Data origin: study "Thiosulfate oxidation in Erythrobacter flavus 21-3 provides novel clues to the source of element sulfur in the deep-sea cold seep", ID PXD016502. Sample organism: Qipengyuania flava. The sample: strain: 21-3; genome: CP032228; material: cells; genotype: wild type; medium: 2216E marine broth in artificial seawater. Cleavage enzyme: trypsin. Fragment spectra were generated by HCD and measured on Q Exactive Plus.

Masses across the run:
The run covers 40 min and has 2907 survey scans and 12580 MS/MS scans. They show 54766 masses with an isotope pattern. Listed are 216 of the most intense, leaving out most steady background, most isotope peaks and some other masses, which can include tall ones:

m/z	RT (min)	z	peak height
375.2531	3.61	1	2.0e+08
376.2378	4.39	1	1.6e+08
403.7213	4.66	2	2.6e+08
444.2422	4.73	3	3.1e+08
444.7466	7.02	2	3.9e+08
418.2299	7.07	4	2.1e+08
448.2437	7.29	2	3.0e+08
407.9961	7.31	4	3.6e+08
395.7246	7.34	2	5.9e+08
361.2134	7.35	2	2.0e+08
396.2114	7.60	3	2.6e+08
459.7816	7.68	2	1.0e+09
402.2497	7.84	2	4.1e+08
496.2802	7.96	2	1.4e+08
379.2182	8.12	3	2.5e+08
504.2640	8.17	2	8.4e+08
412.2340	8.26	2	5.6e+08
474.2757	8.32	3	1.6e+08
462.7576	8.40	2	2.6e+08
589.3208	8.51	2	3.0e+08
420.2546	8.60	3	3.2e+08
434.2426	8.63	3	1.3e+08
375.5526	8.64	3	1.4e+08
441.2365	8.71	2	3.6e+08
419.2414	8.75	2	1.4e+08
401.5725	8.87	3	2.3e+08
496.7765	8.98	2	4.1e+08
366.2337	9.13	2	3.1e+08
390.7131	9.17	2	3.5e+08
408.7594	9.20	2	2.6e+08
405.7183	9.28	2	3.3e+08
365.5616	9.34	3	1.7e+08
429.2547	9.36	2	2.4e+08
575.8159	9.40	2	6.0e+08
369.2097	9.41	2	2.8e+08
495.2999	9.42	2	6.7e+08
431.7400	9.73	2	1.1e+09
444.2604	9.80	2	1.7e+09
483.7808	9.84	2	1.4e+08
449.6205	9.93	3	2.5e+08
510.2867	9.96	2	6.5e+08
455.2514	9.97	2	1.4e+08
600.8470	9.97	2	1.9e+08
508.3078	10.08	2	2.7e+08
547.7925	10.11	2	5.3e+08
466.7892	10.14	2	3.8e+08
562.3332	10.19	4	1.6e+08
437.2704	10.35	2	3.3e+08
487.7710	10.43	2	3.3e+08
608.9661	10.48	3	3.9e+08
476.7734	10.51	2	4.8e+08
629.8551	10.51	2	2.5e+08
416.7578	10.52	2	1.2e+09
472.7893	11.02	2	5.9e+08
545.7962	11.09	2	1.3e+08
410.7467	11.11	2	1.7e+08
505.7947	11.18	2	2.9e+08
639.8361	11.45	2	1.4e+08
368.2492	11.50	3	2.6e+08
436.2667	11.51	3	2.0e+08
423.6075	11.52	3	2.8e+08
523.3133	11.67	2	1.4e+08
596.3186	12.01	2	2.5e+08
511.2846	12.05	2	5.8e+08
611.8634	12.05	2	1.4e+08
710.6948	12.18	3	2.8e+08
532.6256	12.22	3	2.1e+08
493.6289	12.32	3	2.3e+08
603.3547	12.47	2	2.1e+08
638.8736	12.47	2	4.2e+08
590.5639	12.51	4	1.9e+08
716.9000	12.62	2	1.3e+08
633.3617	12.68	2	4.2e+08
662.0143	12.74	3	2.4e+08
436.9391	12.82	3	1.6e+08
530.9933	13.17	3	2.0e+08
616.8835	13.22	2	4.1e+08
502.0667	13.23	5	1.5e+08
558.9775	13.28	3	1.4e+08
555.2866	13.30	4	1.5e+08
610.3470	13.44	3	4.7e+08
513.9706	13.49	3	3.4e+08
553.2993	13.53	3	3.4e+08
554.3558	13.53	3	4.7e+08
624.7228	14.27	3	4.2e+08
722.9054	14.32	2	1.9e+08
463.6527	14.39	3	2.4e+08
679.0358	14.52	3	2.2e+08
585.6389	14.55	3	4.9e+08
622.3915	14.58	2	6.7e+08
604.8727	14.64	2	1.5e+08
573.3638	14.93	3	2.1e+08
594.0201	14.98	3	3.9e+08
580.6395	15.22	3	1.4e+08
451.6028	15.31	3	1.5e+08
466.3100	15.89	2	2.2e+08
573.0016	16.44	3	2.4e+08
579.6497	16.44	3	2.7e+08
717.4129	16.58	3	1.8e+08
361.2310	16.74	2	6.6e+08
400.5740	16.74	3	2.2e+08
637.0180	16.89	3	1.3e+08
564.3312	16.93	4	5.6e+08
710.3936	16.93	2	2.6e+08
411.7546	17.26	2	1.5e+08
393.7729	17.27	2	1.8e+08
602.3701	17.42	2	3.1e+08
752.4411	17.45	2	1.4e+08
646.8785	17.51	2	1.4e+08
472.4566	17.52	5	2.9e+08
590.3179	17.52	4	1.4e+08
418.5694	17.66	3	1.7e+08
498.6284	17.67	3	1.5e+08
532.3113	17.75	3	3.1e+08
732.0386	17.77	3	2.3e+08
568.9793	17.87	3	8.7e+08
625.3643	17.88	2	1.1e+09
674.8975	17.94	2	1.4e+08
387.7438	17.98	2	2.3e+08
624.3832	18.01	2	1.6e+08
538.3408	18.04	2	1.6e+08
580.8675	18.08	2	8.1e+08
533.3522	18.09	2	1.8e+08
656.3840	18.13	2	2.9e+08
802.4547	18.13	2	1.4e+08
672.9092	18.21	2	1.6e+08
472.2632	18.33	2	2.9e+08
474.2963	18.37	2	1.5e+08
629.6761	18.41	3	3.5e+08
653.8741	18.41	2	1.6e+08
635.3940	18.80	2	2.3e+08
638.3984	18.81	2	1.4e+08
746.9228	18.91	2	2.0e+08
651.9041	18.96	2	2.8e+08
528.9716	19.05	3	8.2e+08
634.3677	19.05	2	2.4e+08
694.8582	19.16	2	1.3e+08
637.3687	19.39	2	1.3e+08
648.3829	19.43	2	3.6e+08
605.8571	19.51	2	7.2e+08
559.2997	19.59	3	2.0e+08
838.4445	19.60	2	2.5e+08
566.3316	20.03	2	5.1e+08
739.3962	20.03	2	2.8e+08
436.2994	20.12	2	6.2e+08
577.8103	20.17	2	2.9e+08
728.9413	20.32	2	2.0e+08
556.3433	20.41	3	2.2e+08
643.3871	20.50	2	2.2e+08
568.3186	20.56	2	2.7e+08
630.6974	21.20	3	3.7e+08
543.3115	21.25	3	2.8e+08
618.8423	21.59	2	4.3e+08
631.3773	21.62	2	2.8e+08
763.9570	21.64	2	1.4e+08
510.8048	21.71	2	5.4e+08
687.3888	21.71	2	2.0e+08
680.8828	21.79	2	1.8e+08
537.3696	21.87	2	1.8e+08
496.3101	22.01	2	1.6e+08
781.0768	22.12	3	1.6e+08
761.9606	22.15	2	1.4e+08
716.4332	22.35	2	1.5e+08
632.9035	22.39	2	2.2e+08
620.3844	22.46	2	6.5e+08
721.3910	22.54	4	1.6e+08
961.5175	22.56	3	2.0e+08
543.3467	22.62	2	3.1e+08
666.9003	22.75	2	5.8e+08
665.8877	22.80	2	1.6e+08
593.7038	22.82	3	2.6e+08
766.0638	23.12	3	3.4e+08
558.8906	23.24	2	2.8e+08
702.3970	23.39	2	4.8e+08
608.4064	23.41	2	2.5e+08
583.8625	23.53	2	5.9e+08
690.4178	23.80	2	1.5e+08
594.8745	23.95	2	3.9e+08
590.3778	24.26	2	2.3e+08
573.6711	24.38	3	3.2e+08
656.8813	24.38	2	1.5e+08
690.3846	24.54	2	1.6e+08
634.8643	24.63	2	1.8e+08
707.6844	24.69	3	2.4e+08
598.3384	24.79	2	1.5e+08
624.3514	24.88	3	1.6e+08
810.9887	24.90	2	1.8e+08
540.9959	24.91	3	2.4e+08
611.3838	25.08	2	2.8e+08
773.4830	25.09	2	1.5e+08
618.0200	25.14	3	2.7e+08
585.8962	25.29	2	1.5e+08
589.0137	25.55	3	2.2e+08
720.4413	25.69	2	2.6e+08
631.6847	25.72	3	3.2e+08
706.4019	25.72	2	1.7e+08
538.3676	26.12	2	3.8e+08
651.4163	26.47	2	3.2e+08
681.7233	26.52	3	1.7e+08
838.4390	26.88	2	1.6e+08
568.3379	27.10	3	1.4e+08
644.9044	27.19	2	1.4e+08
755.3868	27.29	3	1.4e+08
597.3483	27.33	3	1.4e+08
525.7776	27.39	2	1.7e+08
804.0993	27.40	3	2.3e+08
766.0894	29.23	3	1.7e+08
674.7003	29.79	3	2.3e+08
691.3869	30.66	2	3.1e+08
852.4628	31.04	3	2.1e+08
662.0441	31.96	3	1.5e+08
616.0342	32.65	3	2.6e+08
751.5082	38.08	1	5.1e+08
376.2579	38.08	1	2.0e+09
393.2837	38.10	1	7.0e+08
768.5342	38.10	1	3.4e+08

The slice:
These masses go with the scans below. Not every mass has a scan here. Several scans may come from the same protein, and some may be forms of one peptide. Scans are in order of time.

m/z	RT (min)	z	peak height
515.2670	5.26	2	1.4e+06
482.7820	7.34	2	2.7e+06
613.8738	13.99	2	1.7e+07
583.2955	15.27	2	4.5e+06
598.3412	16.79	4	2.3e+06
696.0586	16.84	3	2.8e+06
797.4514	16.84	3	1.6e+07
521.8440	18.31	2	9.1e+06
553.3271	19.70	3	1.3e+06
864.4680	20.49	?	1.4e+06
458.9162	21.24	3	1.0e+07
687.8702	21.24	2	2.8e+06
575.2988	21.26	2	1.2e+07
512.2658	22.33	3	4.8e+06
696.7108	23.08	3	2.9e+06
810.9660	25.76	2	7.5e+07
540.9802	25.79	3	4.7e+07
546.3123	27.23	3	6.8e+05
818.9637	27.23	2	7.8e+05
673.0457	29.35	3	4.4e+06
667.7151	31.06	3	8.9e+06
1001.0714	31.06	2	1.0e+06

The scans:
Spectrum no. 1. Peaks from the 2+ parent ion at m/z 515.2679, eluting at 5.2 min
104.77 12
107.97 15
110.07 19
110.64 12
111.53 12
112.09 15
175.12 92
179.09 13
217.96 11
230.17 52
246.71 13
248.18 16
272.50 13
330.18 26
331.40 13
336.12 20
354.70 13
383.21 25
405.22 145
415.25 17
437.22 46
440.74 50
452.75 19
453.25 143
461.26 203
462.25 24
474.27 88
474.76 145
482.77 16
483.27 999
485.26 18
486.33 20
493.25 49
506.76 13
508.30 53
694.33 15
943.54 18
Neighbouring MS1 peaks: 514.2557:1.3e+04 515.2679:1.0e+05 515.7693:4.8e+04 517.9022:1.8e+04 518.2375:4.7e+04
Best hit: unknown

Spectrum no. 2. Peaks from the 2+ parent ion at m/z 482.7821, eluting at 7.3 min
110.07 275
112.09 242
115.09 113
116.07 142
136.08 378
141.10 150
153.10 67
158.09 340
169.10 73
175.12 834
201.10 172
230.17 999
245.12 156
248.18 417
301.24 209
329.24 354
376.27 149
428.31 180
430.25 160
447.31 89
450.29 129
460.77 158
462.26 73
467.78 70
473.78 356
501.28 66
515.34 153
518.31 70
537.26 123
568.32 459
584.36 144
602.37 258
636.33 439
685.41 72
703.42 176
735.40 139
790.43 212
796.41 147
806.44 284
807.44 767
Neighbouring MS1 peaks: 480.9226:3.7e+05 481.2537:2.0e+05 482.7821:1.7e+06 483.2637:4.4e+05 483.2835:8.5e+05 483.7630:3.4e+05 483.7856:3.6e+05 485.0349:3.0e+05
Best hit: [+229.1629]-VVSSTSR
Est. probability: 99%
Runners-up: none in contention
From: Sigma-54-dependent Fis family transcriptional regulator (ntrX, A0A222EV14, Qipengyuania flava)
Annotated peaks: {"175.12": "y1", "537.26": "y5", "636.33": "y6", "329.24": "b1", "428.31": "b2", "515.34": "b3", "602.37": "b4", "703.42": "b5", "158.09": "y1-NH3", "245.12": "y2-NH3", "584.36": "b4-H2O", "685.41": "b5-H2O", "301.24": "a1", "473.78": "parent-H2O²⁺", "112.09": "immonium R-NH3", "230.17": "intact tag"}

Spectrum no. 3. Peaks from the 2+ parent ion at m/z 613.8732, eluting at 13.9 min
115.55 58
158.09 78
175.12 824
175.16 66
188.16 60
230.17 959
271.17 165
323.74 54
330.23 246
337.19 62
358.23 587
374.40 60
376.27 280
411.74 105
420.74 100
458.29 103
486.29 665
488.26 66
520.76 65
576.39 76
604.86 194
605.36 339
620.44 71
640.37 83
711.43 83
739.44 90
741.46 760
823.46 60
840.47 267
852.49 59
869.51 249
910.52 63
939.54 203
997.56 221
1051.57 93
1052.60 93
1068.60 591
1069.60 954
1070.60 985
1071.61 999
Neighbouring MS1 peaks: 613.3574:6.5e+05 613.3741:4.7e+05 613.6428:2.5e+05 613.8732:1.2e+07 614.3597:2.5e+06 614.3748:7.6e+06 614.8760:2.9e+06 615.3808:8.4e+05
Best hit: [+229.1629]-QQPGVTVLR
Est. probability: 99%
Runners-up: none in contention
From: Aminoglycoside phosphotransferase (D0Y83_09595, A0A5P6NBW0, Qipengyuania flava)
Annotated peaks: {"175.12": "y1", "741.46": "y7", "869.51": "y8", "358.23": "b1", "486.29": "b2", "640.37": "b4", "739.44": "b5", "840.47": "b6", "939.54": "b7", "158.09": "y1-NH3", "271.17": "y2-NH3", "852.49": "y8-NH3", "823.46": "b6-NH3", "330.23": "a1", "458.29": "a2", "711.43": "a5", "604.86": "parent-H2O²⁺", "605.36": "parent-NH3²⁺", "230.17": "intact tag"}

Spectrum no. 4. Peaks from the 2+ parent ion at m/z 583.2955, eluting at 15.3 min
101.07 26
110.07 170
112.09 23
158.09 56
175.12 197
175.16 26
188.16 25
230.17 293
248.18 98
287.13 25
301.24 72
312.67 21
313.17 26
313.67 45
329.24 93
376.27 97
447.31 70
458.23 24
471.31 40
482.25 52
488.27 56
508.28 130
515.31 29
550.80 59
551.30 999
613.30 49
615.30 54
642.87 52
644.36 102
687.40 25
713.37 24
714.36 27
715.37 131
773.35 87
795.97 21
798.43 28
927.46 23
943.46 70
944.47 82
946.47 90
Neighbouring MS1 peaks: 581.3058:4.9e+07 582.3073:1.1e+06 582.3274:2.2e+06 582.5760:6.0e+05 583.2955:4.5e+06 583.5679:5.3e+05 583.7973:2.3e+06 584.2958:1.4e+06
Best hit: [+229.1629]-VWEAM[+15.9949]ER
Est. probability: 95%
Runners-up: none in contention
From: Aminoglycoside phosphotransferase (D0Y83_09595, A0A5P6NBW0, Qipengyuania flava)
Annotated peaks: {"175.12": "y1", "329.24": "b1", "515.31": "b2", "644.36": "b3", "158.09": "y1-NH3", "287.13": "y2-NH3", "458.23": "y4-CH4SO", "798.43": "b5-CH4SO", "301.24": "a1", "551.30": "parent-CH4SO²⁺", "112.09": "immonium R-NH3", "230.17": "intact tag"}

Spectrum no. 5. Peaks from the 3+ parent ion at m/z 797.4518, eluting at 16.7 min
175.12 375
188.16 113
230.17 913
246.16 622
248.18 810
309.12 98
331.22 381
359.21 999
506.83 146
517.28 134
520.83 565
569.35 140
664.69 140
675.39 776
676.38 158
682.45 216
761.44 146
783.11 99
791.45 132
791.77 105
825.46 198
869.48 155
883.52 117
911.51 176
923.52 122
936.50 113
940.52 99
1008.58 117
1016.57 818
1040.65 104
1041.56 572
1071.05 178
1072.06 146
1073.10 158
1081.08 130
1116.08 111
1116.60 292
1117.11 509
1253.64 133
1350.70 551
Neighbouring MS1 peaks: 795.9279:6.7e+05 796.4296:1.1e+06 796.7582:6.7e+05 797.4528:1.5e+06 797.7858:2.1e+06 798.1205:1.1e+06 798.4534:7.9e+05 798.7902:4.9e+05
Best hit: [+229.1629]-EPLGGK[+229.1629]PPDTAAGPVVAEAR
Est. probability: 99%
Runners-up: none in contention
From: Anti-sigma K factor RskA C-terminal domain-containing protein (EKJ_09830, A0A3T1CGN2, Qipengyuania flava)
Annotated peaks: {"175.12": "y1", "246.16": "y2", "869.48": "y9", "940.52": "y10", "1041.56": "y11", "1253.64": "y13", "1350.70": "y14", "911.51": "y17²⁺", "1016.57": "y19²⁺", "359.21": "b1", "569.35": "b3", "1040.65": "b6", "520.83": "b6²⁺", "675.39": "b9²⁺", "761.44": "b11²⁺", "825.46": "b13²⁺", "923.52": "b15²⁺", "1008.58": "b17²⁺", "1073.10": "b18²⁺", "331.22": "a1", "791.45": "parent-H2O³⁺", "791.77": "parent-NH3³⁺", "230.17": "intact tag"}

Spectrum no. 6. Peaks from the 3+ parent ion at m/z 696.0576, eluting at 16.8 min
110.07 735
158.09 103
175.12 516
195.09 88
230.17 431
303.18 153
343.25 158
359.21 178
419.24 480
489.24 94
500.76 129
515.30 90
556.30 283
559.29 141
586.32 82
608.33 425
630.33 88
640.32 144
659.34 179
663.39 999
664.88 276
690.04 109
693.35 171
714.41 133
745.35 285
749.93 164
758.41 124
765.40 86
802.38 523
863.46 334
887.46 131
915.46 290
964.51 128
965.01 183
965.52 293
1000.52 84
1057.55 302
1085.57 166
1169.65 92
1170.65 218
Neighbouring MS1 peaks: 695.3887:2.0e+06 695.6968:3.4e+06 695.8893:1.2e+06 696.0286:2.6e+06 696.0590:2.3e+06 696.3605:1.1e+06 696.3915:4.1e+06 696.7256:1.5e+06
Best hit: [+229.1629]-EK[+229.1629]PSEGEIVAVGEGAR
Est. probability: 99%
Runners-up: none in contention
From: Co-chaperonin GroES (groES1, A0A222ESP0, Qipengyuania flava)
Annotated peaks: {"175.12": "y1", "303.18": "y3", "489.24": "y5", "659.34": "y7", "758.41": "y8", "1000.52": "y10", "1057.55": "y11", "359.21": "b1", "515.30": "b5²⁺", "608.33": "b7²⁺", "664.88": "b8²⁺", "714.41": "b9²⁺", "749.93": "b10²⁺", "158.09": "y1-NH3", "690.04": "parent-H2O³⁺", "230.17": "intact tag"}

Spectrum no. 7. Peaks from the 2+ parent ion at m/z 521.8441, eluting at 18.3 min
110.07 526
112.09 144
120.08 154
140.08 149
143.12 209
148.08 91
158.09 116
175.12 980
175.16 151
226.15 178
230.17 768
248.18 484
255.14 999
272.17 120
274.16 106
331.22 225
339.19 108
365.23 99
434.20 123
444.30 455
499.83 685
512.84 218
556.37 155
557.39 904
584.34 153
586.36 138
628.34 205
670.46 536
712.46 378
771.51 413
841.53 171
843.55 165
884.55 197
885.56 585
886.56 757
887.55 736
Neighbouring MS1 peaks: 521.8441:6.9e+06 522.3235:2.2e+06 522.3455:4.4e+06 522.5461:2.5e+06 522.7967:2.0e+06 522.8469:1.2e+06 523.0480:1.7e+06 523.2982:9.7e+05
Best hit: [+229.1629]-TIILTPR
Est. probability: 99%
Runners-up: none in contention
From: Sigma-54-dependent Fis family transcriptional regulator (ntrX, A0A222EV14, Qipengyuania flava)
Annotated peaks: {"175.12": "y1", "272.17": "y2", "712.46": "y6", "331.22": "b1", "444.30": "b2", "557.39": "b3", "670.46": "b4", "771.51": "b5", "158.09": "y1-NH3", "255.14": "y2-NH3", "512.84": "parent-H2O²⁺", "112.09": "immonium R-NH3", "230.17": "intact tag"}

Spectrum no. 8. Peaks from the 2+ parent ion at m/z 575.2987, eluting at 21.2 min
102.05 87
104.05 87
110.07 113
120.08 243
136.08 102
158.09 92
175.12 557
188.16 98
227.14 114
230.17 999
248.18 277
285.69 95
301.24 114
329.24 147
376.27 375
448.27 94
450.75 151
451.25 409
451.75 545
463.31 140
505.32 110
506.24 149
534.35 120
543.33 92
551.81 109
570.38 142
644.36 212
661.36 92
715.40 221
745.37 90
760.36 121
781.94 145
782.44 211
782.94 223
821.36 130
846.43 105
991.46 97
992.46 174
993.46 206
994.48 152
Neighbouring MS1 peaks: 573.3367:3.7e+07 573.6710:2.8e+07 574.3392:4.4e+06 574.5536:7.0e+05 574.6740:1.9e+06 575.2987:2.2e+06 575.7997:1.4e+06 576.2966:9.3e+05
Compared with scan 4, this peptide measures about 15.99 Da lighter. Recurring here: that scan's b1, b3 and y1.
Best hit: [+229.1629]-VWEAMER
Est. probability: 99%
Runners-up: none in contention
From: Aminoglycoside phosphotransferase (D0Y83_09595, A0A5P6NBW0, Qipengyuania flava)
Annotated peaks: {"175.12": "y1", "506.24": "y4", "821.36": "y6", "329.24": "b1", "644.36": "b3", "715.40": "b4", "846.43": "b5", "158.09": "y1-NH3", "301.24": "a1", "102.05": "immonium E", "104.05": "immonium M", "230.17": "intact tag"}

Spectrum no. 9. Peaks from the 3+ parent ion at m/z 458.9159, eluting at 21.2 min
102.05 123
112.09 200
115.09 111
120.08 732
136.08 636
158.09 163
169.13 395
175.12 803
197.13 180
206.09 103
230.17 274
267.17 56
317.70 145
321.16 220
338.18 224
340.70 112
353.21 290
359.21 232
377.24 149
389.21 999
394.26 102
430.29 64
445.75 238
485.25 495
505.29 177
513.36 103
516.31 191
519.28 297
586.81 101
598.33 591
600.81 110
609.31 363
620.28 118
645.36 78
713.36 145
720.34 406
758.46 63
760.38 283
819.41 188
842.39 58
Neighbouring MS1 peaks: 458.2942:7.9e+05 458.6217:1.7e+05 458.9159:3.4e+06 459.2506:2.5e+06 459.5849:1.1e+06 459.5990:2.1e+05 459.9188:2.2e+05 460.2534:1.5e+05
Best hit: [+229.1629]-FREDLFYR
Est. probability: 99%
Runners-up: none in contention
From: Sigma-54-dependent Fis family transcriptional regulator (ntrX, A0A222EV14, Qipengyuania flava)
Annotated peaks: {"175.12": "y1", "338.18": "y2", "485.25": "y3", "598.33": "y4", "713.36": "y5", "842.39": "y6", "377.24": "b1", "267.17": "b2²⁺", "389.21": "b4²⁺", "445.75": "b5²⁺", "519.28": "b6²⁺", "600.81": "b7²⁺", "158.09": "y1-NH3", "321.16": "y2-NH3", "516.31": "b2-NH3", "760.38": "b4-NH3", "102.05": "immonium E", "112.09": "immonium R-NH3", "120.08": "immonium F", "136.08": "immonium Y", "230.17": "intact tag"}

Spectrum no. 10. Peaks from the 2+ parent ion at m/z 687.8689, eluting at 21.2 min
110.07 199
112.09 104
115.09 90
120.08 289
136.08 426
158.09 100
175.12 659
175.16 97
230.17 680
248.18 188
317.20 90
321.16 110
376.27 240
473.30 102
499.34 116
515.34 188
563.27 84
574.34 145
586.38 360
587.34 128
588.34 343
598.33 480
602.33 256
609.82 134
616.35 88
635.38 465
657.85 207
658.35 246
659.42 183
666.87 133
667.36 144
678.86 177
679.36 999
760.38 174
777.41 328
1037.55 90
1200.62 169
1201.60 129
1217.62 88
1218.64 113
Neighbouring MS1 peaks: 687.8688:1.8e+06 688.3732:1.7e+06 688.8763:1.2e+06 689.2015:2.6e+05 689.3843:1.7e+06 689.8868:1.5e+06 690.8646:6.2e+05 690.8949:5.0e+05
Best hit: [+229.1629]-FREDLFYR
Est. probability: 90%
Runners-up: none in contention
From: Sigma-54-dependent Fis family transcriptional regulator (ntrX, A0A222EV14, Qipengyuania flava)
Annotated peaks: {"175.12": "y1", "598.33": "y4", "777.41": "b4", "1037.55": "b6", "1200.62": "b7", "158.09": "y1-NH3", "321.16": "y2-NH3", "760.38": "b4-NH3", "678.86": "parent-H2O²⁺", "679.36": "parent-NH3²⁺", "112.09": "immonium R-NH3", "120.08": "immonium F", "136.08": "immonium Y", "230.17": "intact tag"}

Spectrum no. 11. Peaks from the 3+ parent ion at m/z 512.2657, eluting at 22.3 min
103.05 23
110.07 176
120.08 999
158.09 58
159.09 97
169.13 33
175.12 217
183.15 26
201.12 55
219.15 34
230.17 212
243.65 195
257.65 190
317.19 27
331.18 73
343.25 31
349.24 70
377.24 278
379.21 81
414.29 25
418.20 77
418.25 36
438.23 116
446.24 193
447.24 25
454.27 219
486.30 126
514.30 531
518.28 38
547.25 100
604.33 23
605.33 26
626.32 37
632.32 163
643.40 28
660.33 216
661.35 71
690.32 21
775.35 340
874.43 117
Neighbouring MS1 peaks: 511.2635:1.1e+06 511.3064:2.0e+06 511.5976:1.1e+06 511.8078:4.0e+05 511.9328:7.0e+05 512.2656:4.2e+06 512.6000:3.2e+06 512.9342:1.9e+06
Best hit: [+229.1629]-FHFVDLENER
Est. probability: 99%
Runners-up: none in contention
From: Twin-arginine translocation pathway signal (D0Y83_05255, A0A5P6N9Q3, Qipengyuania flava)
Annotated peaks: {"175.12": "y1", "418.20": "y3", "547.25": "y4", "660.33": "y5", "775.35": "y6", "874.43": "y7", "377.24": "b1", "514.30": "b2", "257.65": "b2²⁺", "331.18": "b3²⁺", "438.23": "b5²⁺", "158.09": "y1-NH3", "349.24": "a1", "486.30": "a2", "110.07": "immonium H", "120.08": "immonium F", "230.17": "intact tag"}

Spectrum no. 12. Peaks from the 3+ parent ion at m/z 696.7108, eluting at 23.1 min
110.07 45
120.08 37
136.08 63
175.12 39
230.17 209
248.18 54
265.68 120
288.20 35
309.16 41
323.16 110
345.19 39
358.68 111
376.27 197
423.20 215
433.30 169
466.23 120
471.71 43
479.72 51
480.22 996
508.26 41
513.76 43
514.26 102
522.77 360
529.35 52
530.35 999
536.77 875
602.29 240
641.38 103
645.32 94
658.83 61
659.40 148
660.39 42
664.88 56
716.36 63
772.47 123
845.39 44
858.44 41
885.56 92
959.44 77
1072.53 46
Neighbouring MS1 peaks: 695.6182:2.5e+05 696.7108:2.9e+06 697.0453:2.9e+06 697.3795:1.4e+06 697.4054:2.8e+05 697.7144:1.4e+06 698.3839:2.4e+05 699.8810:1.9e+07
Best hit: [+229.1629]-DYHAENIMLLEPGK[+229.1629]
Est. probability: 99%
Runners-up: none in contention
From: Aminoglycoside phosphotransferase (D0Y83_09595, A0A5P6NBW0, Qipengyuania flava)
Annotated peaks: {"376.27": "y1", "433.30": "y2", "530.35": "y3", "265.68": "y3²⁺", "772.47": "y5", "885.56": "y6", "345.19": "b1", "508.26": "b2", "645.32": "b3", "323.16": "b3²⁺", "716.36": "b4", "358.68": "b4²⁺", "845.39": "b5", "423.20": "b5²⁺", "959.44": "b6", "480.22": "b6²⁺", "1072.53": "b7", "536.77": "b7²⁺", "602.29": "b8²⁺", "658.83": "b9²⁺", "641.38": "y4-H2O", "471.71": "b6-NH3²⁺", "110.07": "immonium H", "136.08": "immonium Y", "230.17": "intact tag"}

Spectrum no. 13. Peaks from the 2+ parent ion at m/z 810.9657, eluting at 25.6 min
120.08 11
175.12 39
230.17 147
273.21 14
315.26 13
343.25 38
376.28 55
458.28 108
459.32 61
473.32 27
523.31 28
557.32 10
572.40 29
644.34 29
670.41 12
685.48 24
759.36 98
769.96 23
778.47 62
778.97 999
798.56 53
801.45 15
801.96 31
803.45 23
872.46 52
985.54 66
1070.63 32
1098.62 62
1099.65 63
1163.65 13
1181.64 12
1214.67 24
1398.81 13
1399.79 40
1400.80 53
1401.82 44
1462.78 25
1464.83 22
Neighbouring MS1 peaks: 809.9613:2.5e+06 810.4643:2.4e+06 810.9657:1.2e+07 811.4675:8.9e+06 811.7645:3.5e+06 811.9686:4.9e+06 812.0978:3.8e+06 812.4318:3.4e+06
Best hit: [+229.1629]-LDGEDLLIM[+15.9949]K[+229.1629]
Est. probability: 99%
Runners-up: none in contention
From: Co-chaperonin GroES (groES1, A0A222ESP0, Qipengyuania flava)
Annotated peaks: {"376.28": "y1", "523.31": "y2", "1163.65": "y8", "343.25": "b1", "458.28": "b2", "644.34": "b4", "759.36": "b5", "872.46": "b6", "985.54": "b7", "1098.62": "b8", "459.32": "y2-CH4SO", "572.40": "y3-CH4SO", "685.48": "y4-CH4SO", "1099.65": "y8-CH4SO", "315.26": "a1", "1070.63": "a8", "778.97": "parent-CH4SO²⁺", "801.96": "parent-H2O²⁺", "230.17": "intact tag"}

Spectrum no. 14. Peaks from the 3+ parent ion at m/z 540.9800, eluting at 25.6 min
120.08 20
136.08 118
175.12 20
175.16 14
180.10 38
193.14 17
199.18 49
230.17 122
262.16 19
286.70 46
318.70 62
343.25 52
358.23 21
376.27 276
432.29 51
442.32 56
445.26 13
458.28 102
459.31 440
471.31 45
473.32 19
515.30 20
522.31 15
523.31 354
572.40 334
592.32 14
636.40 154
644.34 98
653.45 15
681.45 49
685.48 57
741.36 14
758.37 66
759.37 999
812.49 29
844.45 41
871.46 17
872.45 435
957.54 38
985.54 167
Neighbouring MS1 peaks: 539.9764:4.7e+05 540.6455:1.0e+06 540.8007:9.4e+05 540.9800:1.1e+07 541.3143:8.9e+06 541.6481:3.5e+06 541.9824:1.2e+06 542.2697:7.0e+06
Same neutral mass as scan 13, in a different charge state and at about the same time. Shared peaks include scan 13's b1, b2, b4, b5, b6, b7, y1 and y2.
Best hit: [+229.1629]-LDGEDLLIM[+15.9949]K[+229.1629]
Est. probability: 99%
Runners-up: none in contention
From: Co-chaperonin GroES (groES1, A0A222ESP0, Qipengyuania flava)
Annotated peaks: {"376.27": "y1", "523.31": "y2", "262.16": "y2²⁺", "636.40": "y3", "318.70": "y3²⁺", "343.25": "b1", "458.28": "b2", "515.30": "b3", "644.34": "b4", "759.37": "b5", "872.45": "b6", "985.54": "b7", "459.31": "y2-CH4SO", "572.40": "y3-CH4SO", "286.70": "y3-CH4SO²⁺", "685.48": "y4-CH4SO", "741.36": "b5-H2O", "957.54": "a7", "230.17": "intact tag"}

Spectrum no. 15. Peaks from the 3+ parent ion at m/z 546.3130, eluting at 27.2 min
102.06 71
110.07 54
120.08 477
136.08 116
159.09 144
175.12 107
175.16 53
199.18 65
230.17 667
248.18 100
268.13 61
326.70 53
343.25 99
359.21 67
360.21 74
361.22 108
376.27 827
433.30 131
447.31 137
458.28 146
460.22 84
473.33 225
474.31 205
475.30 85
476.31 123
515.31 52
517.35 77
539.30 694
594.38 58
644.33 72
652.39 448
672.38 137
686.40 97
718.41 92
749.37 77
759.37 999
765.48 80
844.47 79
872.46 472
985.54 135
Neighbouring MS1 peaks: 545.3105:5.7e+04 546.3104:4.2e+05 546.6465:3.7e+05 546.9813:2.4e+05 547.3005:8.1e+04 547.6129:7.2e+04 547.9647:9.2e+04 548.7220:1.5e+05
Compared with scan 14, this peptide measures about 16.00 Da heavier. The peaks in common include that scan's b1, b2, b3, b5, b6, b7 and y1. Shifted by that mass, divided by the ion's charge: scan 14's y2 to 539.30, y3 to 652.39, y3²⁺ to 326.70.
Best hit: [+229.1629]-LDGEDLLIM[+31.9898]K[+229.1629]
Est. probability: 90%
Runners-up: none in contention
From: Co-chaperonin GroES (groES1, A0A222ESP0, Qipengyuania flava)
Annotated peaks: {"376.27": "y1", "539.30": "y2", "652.39": "y3", "326.70": "y3²⁺", "765.48": "y4", "343.25": "b1", "458.28": "b2", "515.31": "b3", "759.37": "b5", "872.46": "b6", "985.54": "b7", "102.06": "immonium E", "230.17": "intact tag"}

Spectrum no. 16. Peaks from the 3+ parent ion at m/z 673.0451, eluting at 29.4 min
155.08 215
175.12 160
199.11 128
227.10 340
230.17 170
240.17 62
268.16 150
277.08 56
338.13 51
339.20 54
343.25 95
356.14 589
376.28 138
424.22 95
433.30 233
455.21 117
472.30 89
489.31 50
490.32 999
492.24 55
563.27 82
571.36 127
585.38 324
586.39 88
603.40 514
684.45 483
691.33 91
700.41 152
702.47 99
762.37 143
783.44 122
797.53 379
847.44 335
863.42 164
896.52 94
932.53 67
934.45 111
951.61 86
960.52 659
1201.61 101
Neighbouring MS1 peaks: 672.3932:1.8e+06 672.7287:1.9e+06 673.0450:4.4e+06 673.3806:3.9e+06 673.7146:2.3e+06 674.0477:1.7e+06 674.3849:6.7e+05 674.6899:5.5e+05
Best hit: [+229.1629]-IEVEM[+15.9949]LPEEVLGGK[+229.1629]
Est. probability: 99%
Runners-up: none in contention
From: Sigma-54-dependent Fis family transcriptional regulator (ntrX, A0A222EV14, Qipengyuania flava)
Annotated peaks: {"376.28": "y1", "433.30": "y2", "490.32": "y3", "603.40": "y4", "702.47": "y5", "343.25": "b1", "472.30": "b2", "571.36": "b3", "700.41": "b4", "847.44": "b5", "960.52": "b6", "783.44": "b5-CH4SO", "932.53": "a6", "199.11": "int PE-CO", "227.10": "int PE", "277.08": "int EM[+15.9949]", "338.13": "int PEE-H2O", "356.14": "int PEE", "455.21": "int PEEV", "230.17": "intact tag"}

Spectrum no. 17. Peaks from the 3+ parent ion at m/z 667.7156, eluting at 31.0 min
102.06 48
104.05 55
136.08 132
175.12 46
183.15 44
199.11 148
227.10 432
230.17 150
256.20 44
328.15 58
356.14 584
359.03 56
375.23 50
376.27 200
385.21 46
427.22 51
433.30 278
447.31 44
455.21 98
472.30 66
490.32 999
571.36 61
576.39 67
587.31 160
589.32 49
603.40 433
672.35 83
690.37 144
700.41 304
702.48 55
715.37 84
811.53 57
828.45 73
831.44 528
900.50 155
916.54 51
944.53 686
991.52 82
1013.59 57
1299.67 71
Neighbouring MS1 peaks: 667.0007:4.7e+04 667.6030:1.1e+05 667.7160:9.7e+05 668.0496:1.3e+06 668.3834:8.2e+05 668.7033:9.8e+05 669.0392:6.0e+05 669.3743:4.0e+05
Against scan 16, the neutral mass is about 15.99 Da lighter. The peaks in common include scan 16's b2, b3, b4, y1, y2, y3 and y4. Moved by the same mass: scan 16's b5 to 831.44, b6 to 944.53.
Best hit: [+229.1629]-IEVEMLPEEVLGGK[+229.1629]
Est. probability: 99%
Runners-up: none in contention
From: Sigma-54-dependent Fis family transcriptional regulator (ntrX, A0A222EV14, Qipengyuania flava)
Annotated peaks: {"376.27": "y1", "433.30": "y2", "490.32": "y3", "603.40": "y4", "472.30": "b2", "571.36": "b3", "700.41": "b4", "831.44": "b5", "944.53": "b6", "1299.67": "b9", "916.54": "a6", "199.11": "int PE-CO", "227.10": "int PE", "356.14": "int PEE", "455.21": "int PEEV", "102.06": "immonium E", "104.05": "immonium M", "230.17": "intact tag"}

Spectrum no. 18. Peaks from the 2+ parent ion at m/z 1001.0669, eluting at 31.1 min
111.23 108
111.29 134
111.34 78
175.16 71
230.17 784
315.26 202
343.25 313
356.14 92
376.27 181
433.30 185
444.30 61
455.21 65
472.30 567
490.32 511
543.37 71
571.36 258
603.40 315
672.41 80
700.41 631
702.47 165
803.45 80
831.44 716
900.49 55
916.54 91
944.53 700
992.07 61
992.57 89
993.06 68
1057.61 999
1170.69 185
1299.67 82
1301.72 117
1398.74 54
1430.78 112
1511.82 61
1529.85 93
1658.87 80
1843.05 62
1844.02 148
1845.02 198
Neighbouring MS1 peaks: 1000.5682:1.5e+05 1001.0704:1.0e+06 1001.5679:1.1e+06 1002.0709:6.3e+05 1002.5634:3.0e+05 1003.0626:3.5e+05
The same neutral mass as scan 17, at another charge and at about the same time. Shared peaks include scan 17's b4, b5, b6, b9, y1, y2, y3 and y4.
Best hit: [+229.1629]-IEVEMLPEEVLGGK[+229.1629]
Est. probability: 99%
Runners-up: none in contention
From: Sigma-54-dependent Fis family transcriptional regulator (ntrX, A0A222EV14, Qipengyuania flava)
Annotated peaks: {"376.27": "y1", "433.30": "y2", "490.32": "y3", "603.40": "y4", "702.47": "y5", "1057.61": "y8", "1170.69": "y9", "1301.72": "y10", "1430.78": "y11", "1529.85": "y12", "1658.87": "y13", "343.25": "b1", "472.30": "b2", "571.36": "b3", "700.41": "b4", "831.44": "b5", "944.53": "b6", "1299.67": "b9", "1398.74": "b10", "1511.82": "b11", "315.26": "a1", "444.30": "a2", "543.37": "a3", "672.41": "a4", "803.45": "a5", "916.54": "a6", "992.07": "parent-H2O²⁺", "356.14": "int PEE", "455.21": "int PEEV", "230.17": "intact tag", "992.57": "parent-H2O²⁺ isotope"}

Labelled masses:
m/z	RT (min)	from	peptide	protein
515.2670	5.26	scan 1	not assigned	-
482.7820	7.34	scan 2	[+229.1629]-VVSSTSR	ntrX
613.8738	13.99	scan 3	[+229.1629]-QQPGVTVLR	Aminoglycoside phosphotransferase (A0A5P6NBW0)
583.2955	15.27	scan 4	[+229.1629]-VWEAM[+15.9949]ER	Aminoglycoside phosphotransferase (A0A5P6NBW0)
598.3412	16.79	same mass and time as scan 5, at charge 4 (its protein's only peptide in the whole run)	[+229.1629]-EPLGGK[+229.1629]PPDTAAGPVVAEAR	Anti-sigma K factor RskA C-terminal domain-containing protein (A0A3T1CGN2) (rests on one peptide)
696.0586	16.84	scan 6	[+229.1629]-EK[+229.1629]PSEGEIVAVGEGAR	groES1
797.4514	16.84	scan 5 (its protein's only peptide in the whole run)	[+229.1629]-EPLGGK[+229.1629]PPDTAAGPVVAEAR	Anti-sigma K factor RskA C-terminal domain-containing protein (A0A3T1CGN2) (rests on one peptide)
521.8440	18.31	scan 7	[+229.1629]-TIILTPR	ntrX
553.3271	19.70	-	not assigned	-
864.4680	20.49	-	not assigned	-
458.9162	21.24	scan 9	[+229.1629]-FREDLFYR	ntrX
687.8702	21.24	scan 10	[+229.1629]-FREDLFYR	ntrX
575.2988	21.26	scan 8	[+229.1629]-VWEAMER	Aminoglycoside phosphotransferase (A0A5P6NBW0)
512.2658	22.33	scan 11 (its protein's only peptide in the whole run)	[+229.1629]-FHFVDLENER	Twin-arginine translocation pathway signal (A0A5P6N9Q3) (rests on one peptide)
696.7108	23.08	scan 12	[+229.1629]-DYHAENIMLLEPGK[+229.1629]	Aminoglycoside phosphotransferase (A0A5P6NBW0)
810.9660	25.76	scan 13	[+229.1629]-LDGEDLLIM[+15.9949]K[+229.1629]	groES1
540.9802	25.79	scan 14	[+229.1629]-LDGEDLLIM[+15.9949]K[+229.1629]	groES1
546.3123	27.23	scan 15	[+229.1629]-LDGEDLLIM[+31.9898]K[+229.1629]	groES1
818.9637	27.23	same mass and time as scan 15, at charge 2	[+229.1629]-LDGEDLLIM[+31.9898]K[+229.1629]	groES1
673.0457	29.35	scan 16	[+229.1629]-IEVEM[+15.9949]LPEEVLGGK[+229.1629]	ntrX
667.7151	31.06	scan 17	[+229.1629]-IEVEMLPEEVLGGK[+229.1629]	ntrX
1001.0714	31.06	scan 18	[+229.1629]-IEVEMLPEEVLGGK[+229.1629]	ntrX

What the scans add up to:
- Scans 2, 7, 9, 10, 16, 17 and 18: 4 peptides of Sigma-54-dependent Fis family transcriptional regulator (ntrX, A0A222EV14, Qipengyuania flava). These scans cover residues 274-280, 291-298, 365-371 and 377-390 of its 461 residues.
- Scans 3, 4, 8 and 12: 3 peptides of Aminoglycoside phosphotransferase (D0Y83_09595, A0A5P6NBW0, Qipengyuania flava). These scans cover residues 177-199 and 292-298 of its 329 residues.
- Scans 6, 13, 14 and 15: 2 peptides of Co-chaperonin GroES (groES1, A0A222ESP0, Qipengyuania flava). These scans cover residues 33-48 and 77-86 of its 95 residues.